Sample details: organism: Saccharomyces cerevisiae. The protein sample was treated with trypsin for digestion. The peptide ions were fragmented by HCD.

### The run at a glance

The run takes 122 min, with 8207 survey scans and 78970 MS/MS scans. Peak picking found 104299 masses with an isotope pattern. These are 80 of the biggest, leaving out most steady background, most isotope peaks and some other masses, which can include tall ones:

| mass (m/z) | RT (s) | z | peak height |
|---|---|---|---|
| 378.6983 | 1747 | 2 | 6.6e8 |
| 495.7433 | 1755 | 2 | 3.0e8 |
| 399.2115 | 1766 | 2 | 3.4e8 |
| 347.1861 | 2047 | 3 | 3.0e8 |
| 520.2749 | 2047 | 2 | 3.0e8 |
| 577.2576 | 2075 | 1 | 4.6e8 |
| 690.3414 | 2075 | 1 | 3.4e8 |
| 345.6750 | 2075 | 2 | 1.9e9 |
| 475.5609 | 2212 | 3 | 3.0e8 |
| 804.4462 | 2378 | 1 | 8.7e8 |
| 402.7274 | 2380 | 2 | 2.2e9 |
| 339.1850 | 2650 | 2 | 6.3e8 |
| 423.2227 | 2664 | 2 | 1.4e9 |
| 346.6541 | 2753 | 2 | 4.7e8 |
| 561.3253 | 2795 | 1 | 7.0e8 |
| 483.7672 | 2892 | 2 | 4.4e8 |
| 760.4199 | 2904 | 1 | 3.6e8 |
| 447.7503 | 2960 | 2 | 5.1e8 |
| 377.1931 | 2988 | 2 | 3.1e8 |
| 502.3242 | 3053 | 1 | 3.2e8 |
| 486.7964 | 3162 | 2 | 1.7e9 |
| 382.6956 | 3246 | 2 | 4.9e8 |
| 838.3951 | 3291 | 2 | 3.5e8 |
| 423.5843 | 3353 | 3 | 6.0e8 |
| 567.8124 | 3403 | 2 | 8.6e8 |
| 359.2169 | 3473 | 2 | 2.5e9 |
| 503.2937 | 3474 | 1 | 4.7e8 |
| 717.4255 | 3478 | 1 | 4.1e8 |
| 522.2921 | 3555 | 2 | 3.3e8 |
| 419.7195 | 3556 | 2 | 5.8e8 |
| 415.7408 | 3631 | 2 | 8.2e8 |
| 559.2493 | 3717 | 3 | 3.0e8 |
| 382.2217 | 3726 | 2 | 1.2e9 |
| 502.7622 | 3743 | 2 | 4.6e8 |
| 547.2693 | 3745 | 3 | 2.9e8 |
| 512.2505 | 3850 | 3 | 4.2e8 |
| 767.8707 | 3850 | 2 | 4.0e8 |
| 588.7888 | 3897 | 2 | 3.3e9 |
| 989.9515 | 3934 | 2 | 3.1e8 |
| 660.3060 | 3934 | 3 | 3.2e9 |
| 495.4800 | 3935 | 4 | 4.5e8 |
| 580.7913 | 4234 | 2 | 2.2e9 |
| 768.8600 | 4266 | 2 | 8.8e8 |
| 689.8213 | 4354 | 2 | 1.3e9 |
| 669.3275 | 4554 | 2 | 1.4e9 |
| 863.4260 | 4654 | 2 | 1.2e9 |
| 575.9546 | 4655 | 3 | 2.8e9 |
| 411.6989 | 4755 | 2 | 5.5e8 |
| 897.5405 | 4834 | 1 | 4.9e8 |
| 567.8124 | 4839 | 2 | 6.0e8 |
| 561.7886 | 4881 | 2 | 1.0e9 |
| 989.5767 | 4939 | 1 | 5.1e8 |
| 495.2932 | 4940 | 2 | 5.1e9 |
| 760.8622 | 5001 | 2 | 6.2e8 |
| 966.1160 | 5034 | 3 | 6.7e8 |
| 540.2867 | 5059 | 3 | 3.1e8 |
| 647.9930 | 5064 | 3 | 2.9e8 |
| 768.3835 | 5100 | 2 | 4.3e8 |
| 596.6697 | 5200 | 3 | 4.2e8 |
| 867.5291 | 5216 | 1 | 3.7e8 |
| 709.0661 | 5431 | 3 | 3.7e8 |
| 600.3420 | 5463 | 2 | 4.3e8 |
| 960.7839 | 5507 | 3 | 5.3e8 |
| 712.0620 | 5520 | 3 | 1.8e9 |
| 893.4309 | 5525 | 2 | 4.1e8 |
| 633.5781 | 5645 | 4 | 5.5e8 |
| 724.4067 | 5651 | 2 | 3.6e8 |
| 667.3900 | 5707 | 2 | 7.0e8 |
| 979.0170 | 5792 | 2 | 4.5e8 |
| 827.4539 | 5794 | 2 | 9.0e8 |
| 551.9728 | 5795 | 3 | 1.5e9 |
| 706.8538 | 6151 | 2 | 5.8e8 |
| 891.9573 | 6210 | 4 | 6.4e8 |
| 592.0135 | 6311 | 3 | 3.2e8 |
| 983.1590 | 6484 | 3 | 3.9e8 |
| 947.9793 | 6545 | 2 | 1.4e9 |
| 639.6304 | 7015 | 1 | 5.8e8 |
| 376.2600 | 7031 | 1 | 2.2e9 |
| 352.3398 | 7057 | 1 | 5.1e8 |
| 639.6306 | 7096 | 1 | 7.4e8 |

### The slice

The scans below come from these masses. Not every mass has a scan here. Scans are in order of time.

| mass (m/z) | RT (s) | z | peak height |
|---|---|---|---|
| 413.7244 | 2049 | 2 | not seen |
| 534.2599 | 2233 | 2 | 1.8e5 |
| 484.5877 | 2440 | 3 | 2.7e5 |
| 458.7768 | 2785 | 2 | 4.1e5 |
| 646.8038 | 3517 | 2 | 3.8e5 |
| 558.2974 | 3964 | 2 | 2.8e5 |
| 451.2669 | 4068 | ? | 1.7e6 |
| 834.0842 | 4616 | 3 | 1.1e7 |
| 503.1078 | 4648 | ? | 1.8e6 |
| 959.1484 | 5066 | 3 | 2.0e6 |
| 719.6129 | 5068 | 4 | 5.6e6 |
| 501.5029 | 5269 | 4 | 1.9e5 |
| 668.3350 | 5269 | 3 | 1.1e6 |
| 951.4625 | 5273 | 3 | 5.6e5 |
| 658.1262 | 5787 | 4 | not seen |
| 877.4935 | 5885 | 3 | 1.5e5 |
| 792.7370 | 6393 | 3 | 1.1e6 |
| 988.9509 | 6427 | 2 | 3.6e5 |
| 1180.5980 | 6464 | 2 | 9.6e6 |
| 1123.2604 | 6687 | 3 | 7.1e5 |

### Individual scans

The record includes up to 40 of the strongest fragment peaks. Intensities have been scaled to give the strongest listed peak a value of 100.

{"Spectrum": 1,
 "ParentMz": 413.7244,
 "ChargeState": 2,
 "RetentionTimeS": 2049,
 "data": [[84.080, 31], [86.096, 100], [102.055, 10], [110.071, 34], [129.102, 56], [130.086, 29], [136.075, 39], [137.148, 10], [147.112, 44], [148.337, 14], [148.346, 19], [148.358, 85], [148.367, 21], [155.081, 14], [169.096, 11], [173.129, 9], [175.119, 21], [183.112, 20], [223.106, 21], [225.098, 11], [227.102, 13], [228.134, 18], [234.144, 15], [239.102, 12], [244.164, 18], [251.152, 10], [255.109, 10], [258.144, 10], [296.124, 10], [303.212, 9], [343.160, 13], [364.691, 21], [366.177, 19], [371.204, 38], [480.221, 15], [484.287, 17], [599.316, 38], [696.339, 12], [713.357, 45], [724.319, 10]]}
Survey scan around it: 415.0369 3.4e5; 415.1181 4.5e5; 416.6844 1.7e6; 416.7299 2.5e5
Candidate: LNDIHSK (very high)
Annotated peaks: imm(L/I) at 86.096; y1-H2O at 129.102; y6 at 713.357; y1 at 147.112; y3 at 371.204; y5 at 599.316; imm(H) at 110.071; imm(K-NH3) at 84.080; y1-NH3 at 130.086; internal DIH at 366.177; b2 at 228.134; y4 at 484.287; internal NDIH at 480.221; y2 at 234.144; b3 at 343.160; internal HS at 225.098; internal IH at 251.152

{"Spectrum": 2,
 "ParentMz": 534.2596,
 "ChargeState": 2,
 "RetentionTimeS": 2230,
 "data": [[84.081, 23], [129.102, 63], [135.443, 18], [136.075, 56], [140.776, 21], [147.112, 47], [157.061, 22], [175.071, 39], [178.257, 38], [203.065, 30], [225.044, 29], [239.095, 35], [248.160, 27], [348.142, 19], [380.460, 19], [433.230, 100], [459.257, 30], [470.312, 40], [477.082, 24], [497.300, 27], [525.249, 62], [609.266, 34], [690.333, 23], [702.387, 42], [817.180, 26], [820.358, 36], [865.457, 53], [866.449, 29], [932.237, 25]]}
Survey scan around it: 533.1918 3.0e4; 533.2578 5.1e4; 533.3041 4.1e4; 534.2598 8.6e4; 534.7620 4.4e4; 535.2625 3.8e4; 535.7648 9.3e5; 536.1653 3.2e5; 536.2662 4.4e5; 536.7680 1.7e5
Candidate: SDYSRPNTK (very high)
Annotated peaks: y7(2+) at 433.230; y1-H2O at 129.102; precursor-H2O(2+) at 525.249; imm(Y) at 136.075; y7 at 865.457; y1 at 147.112; y6 at 702.387; a2 at 175.071; b7 at 820.358; b5 at 609.266; b2 at 203.065; y4 at 459.257; y2 at 248.160; imm(K-NH3) at 84.081

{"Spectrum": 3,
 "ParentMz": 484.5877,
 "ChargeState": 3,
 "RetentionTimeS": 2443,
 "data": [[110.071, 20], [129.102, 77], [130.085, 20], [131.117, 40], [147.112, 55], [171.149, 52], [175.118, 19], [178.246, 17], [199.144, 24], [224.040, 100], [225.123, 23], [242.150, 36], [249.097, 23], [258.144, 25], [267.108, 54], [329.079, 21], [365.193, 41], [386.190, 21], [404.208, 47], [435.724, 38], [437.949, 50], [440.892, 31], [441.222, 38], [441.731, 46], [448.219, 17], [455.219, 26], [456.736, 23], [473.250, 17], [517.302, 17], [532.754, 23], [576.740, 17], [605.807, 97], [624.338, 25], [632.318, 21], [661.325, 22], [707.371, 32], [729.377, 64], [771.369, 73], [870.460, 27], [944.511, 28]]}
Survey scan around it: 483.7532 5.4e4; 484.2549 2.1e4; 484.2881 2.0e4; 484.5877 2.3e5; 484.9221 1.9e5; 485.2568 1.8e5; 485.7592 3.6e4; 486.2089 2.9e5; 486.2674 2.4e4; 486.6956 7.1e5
Candidate: LQHESKPDEIQK (very high)
Annotated peaks: y10(2+) at 605.807; y1-H2O at 129.102; y6 at 729.377; y1 at 147.112; y10(3+) at 404.208; y6(2+) at 365.193; b2 at 242.150; y8 at 944.511; y2-NH3 at 258.144; b9(2+) at 532.754; b2-NH3 at 225.123; y11-NH3(2+) at 661.325; y5 at 632.318; y1-NH3 at 130.085; imm(H) at 110.071; y4 at 517.302

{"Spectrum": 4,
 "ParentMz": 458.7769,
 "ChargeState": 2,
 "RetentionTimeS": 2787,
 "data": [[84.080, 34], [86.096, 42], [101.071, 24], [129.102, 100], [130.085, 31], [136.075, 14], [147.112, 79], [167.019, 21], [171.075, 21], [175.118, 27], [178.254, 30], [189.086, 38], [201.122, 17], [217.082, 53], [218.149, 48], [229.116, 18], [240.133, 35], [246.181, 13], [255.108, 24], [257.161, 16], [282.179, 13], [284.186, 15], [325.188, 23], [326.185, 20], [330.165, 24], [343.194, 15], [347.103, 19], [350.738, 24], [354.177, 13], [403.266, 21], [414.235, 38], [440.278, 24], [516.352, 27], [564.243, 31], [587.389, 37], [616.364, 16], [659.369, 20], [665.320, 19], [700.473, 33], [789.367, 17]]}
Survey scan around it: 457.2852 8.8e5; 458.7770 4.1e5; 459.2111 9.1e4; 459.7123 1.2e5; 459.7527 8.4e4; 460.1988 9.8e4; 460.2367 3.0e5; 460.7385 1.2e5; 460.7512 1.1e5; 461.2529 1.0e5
Candidate: TDLAIQKK (very high)
Annotated peaks: y1-H2O at 129.102; y1 at 147.112; b2 at 217.082; imm(L/I) at 86.096; a2 at 189.086; y5 at 587.389; imm(K-NH3) at 84.080; y6 at 700.473; y1-NH3 at 130.085; y4 at 516.352; b3 at 330.165; imm(Q) at 101.071; y6(2+) at 350.738; y3 at 403.266

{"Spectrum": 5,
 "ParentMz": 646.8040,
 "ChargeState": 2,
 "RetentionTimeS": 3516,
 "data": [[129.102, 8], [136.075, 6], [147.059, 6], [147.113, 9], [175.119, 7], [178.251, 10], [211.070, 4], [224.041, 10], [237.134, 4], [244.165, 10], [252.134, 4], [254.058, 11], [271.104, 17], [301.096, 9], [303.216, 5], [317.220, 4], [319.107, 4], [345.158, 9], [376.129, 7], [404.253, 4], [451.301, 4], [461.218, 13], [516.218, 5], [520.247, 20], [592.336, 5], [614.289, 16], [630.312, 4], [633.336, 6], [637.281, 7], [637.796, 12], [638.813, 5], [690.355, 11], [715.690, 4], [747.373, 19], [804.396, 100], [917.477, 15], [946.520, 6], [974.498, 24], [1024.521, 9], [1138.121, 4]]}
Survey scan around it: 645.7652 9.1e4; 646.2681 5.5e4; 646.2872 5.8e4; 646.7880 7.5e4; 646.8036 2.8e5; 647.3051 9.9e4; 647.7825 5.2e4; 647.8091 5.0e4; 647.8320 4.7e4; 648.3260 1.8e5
Candidate: GSC[+71.0371]GIGGGIGGGSSR (high)
Annotated peaks: y10 at 804.396; y12 at 974.498; y6 at 520.247; y9 at 747.373; y11 at 917.477; precursor-H2O(2+) at 637.796; y8 at 690.355; b3-H2O at 301.096; internal C[+71.0371]GI at 345.158; b4 at 376.129; y1 at 175.119; y7 at 633.336; b3 at 319.107

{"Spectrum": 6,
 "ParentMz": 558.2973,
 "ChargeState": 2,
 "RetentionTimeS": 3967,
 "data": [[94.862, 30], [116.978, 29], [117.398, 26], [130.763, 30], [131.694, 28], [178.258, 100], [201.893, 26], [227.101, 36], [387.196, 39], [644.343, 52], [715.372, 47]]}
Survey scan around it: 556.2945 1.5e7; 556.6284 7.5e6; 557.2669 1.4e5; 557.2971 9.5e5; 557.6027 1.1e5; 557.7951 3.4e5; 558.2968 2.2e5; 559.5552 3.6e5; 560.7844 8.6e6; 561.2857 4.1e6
Candidate: AVMGLATPEAR (very low)
Annotated peaks: b7 at 644.343

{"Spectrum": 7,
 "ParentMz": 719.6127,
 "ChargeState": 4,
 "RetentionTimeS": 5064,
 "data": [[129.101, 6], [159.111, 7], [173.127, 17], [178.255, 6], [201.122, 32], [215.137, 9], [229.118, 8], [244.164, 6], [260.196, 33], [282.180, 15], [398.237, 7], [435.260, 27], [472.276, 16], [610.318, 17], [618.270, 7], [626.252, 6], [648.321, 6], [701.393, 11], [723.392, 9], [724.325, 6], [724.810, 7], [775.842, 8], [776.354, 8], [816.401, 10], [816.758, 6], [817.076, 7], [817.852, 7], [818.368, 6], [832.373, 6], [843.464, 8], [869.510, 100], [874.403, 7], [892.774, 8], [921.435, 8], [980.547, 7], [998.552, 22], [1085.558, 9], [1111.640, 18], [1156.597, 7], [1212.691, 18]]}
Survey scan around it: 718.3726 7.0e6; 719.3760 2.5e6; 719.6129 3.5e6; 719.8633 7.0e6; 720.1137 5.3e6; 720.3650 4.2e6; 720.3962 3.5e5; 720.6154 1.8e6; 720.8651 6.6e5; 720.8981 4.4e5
Candidate: ISVESGGC[+71.0371]HGFQYNLTLEPATKPDIK (high)
Annotated peaks: y8 at 869.510; y2 at 260.196; b2 at 201.122; y8(2+) at 435.260; y9 at 998.552; y10 at 1111.640; y11 at 1212.691; internal PATKPD at 610.318; a2 at 173.127; y4 at 472.276; b3-H2O at 282.180; y22(3+) at 816.401; internal LT at 215.137; b14(2+) at 775.842; internal VE at 229.118; y25(3+) at 921.435; y9-H2O at 980.547; internal PATK at 398.237; b16-NH3(2+) at 874.403; b15(2+) at 832.373; y1-H2O at 129.101

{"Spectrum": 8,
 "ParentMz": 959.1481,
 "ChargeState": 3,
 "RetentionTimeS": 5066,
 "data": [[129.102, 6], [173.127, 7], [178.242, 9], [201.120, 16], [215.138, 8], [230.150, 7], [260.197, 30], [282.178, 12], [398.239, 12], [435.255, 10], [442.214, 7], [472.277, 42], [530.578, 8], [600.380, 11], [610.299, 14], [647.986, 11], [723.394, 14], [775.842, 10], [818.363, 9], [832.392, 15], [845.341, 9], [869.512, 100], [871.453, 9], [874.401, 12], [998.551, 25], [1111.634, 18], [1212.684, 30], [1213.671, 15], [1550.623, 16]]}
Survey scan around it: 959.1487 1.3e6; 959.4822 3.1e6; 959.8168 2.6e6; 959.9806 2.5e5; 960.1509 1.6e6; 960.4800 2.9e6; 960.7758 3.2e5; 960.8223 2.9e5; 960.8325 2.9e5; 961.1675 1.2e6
The same neutral mass as scan 7, in a different charge state and at about the same time. Recurring here: scan 7's b15(2+), y2, y4, y8, y8(2+), y9, y10 and y11.
Candidate: ISVESGGC[+71.0371]HGFQYNLTLEPATKPDIK (high)
Annotated peaks: y8 at 869.512; y4 at 472.277; y11 at 1212.684; y2 at 260.197; y9 at 998.551; y10 at 1111.634; b2 at 201.120; b15(2+) at 832.392; internal PATK at 398.239; b16-NH3(2+) at 874.401; b3-H2O at 282.178; y5 at 600.380; y8(2+) at 435.255; b14(2+) at 775.842; internal LT at 215.138; internal TK at 230.150; a2 at 173.127; y1-H2O at 129.102

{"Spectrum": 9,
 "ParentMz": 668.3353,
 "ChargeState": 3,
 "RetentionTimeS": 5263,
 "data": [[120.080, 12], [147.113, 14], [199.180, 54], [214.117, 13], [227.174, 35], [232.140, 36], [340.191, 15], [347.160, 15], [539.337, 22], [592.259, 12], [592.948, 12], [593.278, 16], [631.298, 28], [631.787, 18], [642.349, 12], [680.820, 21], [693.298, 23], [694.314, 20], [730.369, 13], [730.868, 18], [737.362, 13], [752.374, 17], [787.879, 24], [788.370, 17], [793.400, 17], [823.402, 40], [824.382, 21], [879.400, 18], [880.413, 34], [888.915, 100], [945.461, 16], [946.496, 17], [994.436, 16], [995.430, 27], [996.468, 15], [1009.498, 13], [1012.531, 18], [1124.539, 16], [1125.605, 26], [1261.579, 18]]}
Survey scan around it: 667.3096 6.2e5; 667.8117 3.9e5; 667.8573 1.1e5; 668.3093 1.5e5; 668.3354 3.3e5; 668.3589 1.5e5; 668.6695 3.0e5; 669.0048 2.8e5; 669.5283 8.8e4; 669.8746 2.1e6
Candidate: LLMADVVHDEELKYN[Deamidated]GR (very high)
Annotated peaks: y15(2+) at 888.915; a2 at 199.180; y14(2+) at 823.402; y2 at 232.140; b2 at 227.174; y15-NH3(2+) at 880.413; y10(2+) at 631.298; y13(2+) at 787.879; y11(2+) at 680.820; y12(2+) isotope at 730.868; y10 at 1261.579; y16(2+) at 945.461; y15(3+) isotope at 593.278; y9 at 1124.539; y8 at 1009.498; y12(2+) at 730.369; y15(3+) at 592.948

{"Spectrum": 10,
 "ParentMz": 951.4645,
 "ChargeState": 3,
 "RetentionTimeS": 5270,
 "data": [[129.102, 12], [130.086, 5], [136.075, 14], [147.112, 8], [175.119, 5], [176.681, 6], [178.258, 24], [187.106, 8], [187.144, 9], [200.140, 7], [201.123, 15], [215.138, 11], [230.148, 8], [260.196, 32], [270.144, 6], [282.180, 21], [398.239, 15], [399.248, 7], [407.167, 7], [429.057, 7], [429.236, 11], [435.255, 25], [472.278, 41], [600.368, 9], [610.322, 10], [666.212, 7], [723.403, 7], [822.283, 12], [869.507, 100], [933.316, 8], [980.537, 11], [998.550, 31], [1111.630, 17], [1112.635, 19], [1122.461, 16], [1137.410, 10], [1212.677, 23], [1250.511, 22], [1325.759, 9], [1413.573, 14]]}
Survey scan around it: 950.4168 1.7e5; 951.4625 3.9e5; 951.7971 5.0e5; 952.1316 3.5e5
Candidate: ISVESGGC[+47.9847]HGFQYNLTLEPATKPDIK (very low)
Annotated peaks: y8 at 869.507; y4 at 472.278; y2 at 260.196; y9 at 998.550; y8(2+) at 435.255; y11 at 1212.677; b12 at 1250.511; b3-H2O at 282.180; y10 isotope at 1112.635; y10 at 1111.630; b11 at 1122.461; internal PATK at 398.239; b2 at 201.123; b13 at 1413.573; imm(Y) at 136.075; y1-H2O at 129.102; b4 at 429.236; internal LT at 215.138; y9-H2O at 980.537; internal PATKPD at 610.322; y5 at 600.368; internal LT-CO at 187.144; y12 at 1325.759; y1 at 147.112; internal TK at 230.148; internal SV at 187.106; internal PAT at 270.144; y1-NH3 at 130.086

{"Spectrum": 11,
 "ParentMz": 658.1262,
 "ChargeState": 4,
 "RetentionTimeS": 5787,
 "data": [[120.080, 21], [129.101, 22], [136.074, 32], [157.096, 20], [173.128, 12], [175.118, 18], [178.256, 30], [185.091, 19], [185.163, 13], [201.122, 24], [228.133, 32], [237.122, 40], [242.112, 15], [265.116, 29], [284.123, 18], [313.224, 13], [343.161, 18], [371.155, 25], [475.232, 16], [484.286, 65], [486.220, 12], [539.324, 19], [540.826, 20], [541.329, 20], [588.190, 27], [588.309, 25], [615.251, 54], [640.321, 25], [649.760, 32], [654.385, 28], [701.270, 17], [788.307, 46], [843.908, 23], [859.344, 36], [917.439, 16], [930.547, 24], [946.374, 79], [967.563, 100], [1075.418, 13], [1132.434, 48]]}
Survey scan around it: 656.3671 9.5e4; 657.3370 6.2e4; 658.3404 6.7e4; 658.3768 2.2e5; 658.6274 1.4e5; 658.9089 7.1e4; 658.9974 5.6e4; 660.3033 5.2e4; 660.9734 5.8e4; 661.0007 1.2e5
Candidate: TYIKFLQNSNLGGIIPTVNGKPVR (low)
Annotated peaks: y9 at 967.563; y9(2+) at 484.286; a2 at 237.122; imm(Y) at 136.074; internal LGG at 228.133; b2 at 265.116; y13(2+) at 654.385; imm(F) at 120.080; y10(2+) isotope at 541.329; y10(2+) at 540.826; y5-NH3 at 539.324; y1 at 175.118

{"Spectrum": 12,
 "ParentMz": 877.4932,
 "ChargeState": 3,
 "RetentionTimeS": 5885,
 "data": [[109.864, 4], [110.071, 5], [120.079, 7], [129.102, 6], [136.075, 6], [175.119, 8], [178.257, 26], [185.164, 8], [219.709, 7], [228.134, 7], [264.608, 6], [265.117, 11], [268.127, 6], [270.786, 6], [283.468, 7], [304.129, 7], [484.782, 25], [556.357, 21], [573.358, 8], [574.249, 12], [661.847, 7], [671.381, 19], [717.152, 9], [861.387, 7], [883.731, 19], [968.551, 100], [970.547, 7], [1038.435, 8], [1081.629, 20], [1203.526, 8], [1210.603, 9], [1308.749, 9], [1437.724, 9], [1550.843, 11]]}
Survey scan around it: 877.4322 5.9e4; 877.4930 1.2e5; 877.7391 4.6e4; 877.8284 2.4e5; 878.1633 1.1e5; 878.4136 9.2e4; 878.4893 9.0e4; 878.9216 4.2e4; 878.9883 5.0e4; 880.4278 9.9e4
Candidate: TYIKFLQNSNLGGIIPTVN[Deamidated]GKPVR (high)
Annotated peaks: y9 at 968.551; y9(2+) at 484.782; y5 at 556.357; y10 at 1081.629; y6 at 671.381; b2 at 265.117; y13 at 1308.749; y1 at 175.119; internal NL at 228.134; imm(F) at 120.079; b11(2+) at 661.847; imm(Y) at 136.075

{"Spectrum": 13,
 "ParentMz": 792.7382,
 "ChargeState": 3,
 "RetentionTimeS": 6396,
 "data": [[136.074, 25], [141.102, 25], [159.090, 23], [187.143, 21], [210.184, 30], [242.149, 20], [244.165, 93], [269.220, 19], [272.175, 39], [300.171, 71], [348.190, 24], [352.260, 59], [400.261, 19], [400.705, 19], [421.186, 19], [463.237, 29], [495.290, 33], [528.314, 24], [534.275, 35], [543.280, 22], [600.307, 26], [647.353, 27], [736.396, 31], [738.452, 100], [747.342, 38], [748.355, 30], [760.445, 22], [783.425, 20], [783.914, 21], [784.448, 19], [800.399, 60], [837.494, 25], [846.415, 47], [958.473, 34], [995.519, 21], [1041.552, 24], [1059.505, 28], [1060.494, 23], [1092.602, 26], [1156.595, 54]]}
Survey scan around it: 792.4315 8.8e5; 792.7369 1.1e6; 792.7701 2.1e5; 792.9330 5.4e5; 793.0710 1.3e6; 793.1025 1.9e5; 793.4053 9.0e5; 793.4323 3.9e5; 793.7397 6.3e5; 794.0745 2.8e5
Candidate: LWYAILQAQTETGTPFM[Oxidation]VYK (high)
Annotated peaks: b2 at 300.171; y6 at 800.399; a2 at 272.175; b4 at 534.275; y8 at 958.473; b3 at 463.237; y9 at 1059.505; b5 at 647.353; imm(Y) at 136.074; internal YAI at 348.190; imm(W) at 159.090; b6 at 760.445; y9-CH4SO at 995.519; y6(2+) at 400.705; internal WYA at 421.186

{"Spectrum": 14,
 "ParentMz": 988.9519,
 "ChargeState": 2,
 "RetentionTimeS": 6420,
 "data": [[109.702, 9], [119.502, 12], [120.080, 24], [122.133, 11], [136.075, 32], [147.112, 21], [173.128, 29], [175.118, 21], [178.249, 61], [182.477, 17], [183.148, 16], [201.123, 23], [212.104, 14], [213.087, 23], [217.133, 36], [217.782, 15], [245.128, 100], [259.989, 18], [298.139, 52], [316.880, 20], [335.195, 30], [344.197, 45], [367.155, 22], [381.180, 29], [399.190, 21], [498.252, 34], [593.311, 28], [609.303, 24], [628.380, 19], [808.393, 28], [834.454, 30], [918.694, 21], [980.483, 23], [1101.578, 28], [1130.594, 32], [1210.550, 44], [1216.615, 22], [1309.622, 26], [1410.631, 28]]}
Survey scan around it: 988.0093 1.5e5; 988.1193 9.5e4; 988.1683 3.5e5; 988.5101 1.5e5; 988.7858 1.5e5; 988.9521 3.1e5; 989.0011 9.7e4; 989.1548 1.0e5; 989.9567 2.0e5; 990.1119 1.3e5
Candidate: [-17.0265]-QSAPAETVIC[+71.0371]DYFYTSK (high)
Annotated peaks: internal PAE at 298.139; y9 at 1210.550; y4 at 498.252; imm(Y) at 136.075; y3 at 335.195; y6 at 808.393; y10 at 1309.622; imm(F) at 120.080; b4 at 367.155; y1 at 147.112; internal PAET at 399.190

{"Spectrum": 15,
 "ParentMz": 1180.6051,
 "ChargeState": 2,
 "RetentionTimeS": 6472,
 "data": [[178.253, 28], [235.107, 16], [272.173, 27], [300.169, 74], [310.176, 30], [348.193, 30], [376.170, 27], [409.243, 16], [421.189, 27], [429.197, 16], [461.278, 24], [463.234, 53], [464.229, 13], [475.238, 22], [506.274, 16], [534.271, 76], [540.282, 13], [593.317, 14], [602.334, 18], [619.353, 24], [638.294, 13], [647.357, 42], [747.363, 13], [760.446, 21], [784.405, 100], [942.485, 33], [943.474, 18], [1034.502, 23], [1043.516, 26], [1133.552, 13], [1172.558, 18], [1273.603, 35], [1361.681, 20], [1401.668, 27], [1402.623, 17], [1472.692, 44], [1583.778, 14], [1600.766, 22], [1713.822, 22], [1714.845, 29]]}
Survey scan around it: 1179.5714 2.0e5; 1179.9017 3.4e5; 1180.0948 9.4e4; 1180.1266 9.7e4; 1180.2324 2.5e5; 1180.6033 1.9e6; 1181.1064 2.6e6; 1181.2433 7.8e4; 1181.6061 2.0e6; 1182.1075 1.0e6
Relative to scan 13, this peptide measures about 16.00 Da lighter. The peaks in common include scan 13's b2, b3, b4, b5 and b6. Moved by the same mass: scan 13's y6 to 784.405, y8 to 942.485, y9 to 1043.516.
Candidate: LWYAILQAQTETGTPFMVYK (very high)
Annotated peaks: y6 at 784.405; b4 at 534.271; b2 at 300.169; b3 at 463.234; y13 at 1472.692; b5 at 647.357; y11 at 1273.603; y8 at 942.485; internal YAI at 348.193; y2 at 310.176; internal PFM at 376.170; a2 at 272.173; y12 at 1401.668; internal WYA at 421.189; y9 at 1043.516; internal YAIL at 461.278; y14 at 1600.766; internal PFMV at 475.238; y15 at 1713.822; b6 at 760.446; y10 at 1172.558; y3 at 409.243; internal YA at 235.107; a4 at 506.274; y4 at 540.282

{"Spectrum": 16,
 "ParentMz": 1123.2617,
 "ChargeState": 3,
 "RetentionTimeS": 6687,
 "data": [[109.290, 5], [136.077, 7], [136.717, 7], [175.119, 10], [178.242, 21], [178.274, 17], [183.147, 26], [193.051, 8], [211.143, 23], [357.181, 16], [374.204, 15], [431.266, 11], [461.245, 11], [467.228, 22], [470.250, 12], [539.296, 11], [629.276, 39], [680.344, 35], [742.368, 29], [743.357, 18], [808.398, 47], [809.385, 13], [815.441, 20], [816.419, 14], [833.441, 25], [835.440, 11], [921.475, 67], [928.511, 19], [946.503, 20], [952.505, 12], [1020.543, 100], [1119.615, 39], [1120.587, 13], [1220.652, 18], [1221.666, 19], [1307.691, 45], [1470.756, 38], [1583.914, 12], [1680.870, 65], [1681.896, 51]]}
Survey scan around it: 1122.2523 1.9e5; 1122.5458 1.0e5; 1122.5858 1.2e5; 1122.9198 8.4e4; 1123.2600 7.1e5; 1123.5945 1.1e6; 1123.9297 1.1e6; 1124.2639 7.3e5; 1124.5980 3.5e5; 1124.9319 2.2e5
Candidate: YLSILNELPVTSEDLPIYSTVVLQNVYER (high)
Annotated peaks: y8 at 1020.543; y7 at 921.475; y14 at 1680.870; y6 at 808.398; y11 at 1307.691; internal PVTSED at 629.276; y9 at 1119.615; y12 at 1470.756; y5 at 680.344; internal LP-CO at 183.147; b7 at 833.441; internal LP at 211.143; y3 at 467.228; y16-NH3(2+) at 946.503; b7-H2O at 815.441; b8-H2O at 928.511; y10 isotope at 1221.666; y10 at 1220.652; internal PIY at 374.204; b7-NH3 at 816.419; y7(2+) at 461.245; y1 at 175.119; imm(Y) at 136.077

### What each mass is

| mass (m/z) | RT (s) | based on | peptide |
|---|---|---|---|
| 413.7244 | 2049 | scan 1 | LNDIHSK |
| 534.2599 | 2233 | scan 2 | SDYSRPNTK |
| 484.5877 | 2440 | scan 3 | LQHESKPDEIQK |
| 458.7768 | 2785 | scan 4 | TDLAIQKK |
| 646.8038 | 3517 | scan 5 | GSC[+71.0371]GIGGGIGGGSSR |
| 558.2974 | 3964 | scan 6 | AVMGLATPEAR (only a guess) |
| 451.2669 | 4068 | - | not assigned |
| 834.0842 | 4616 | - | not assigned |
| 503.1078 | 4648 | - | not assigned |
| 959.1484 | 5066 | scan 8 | ISVESGGC[+71.0371]HGFQYNLTLEPATKPDIK |
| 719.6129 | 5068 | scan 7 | ISVESGGC[+71.0371]HGFQYNLTLEPATKPDIK |
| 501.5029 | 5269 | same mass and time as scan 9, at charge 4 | LLMADVVHDEELKYN[Deamidated]GR |
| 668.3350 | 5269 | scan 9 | LLMADVVHDEELKYN[Deamidated]GR |
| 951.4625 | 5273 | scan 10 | ISVESGGC[+47.9847]HGFQYNLTLEPATKPDIK (only a guess) |
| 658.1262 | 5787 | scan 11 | TYIKFLQNSNLGGIIPTVNGKPVR (uncertain) |
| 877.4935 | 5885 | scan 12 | TYIKFLQNSNLGGIIPTVN[Deamidated]GKPVR |
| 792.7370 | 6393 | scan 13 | LWYAILQAQTETGTPFM[Oxidation]VYK |
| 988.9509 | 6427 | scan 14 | [-17.0265]-QSAPAETVIC[+71.0371]DYFYTSK |
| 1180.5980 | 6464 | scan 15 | LWYAILQAQTETGTPFMVYK |
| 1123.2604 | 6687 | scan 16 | YLSILNELPVTSEDLPIYSTVVLQNVYER |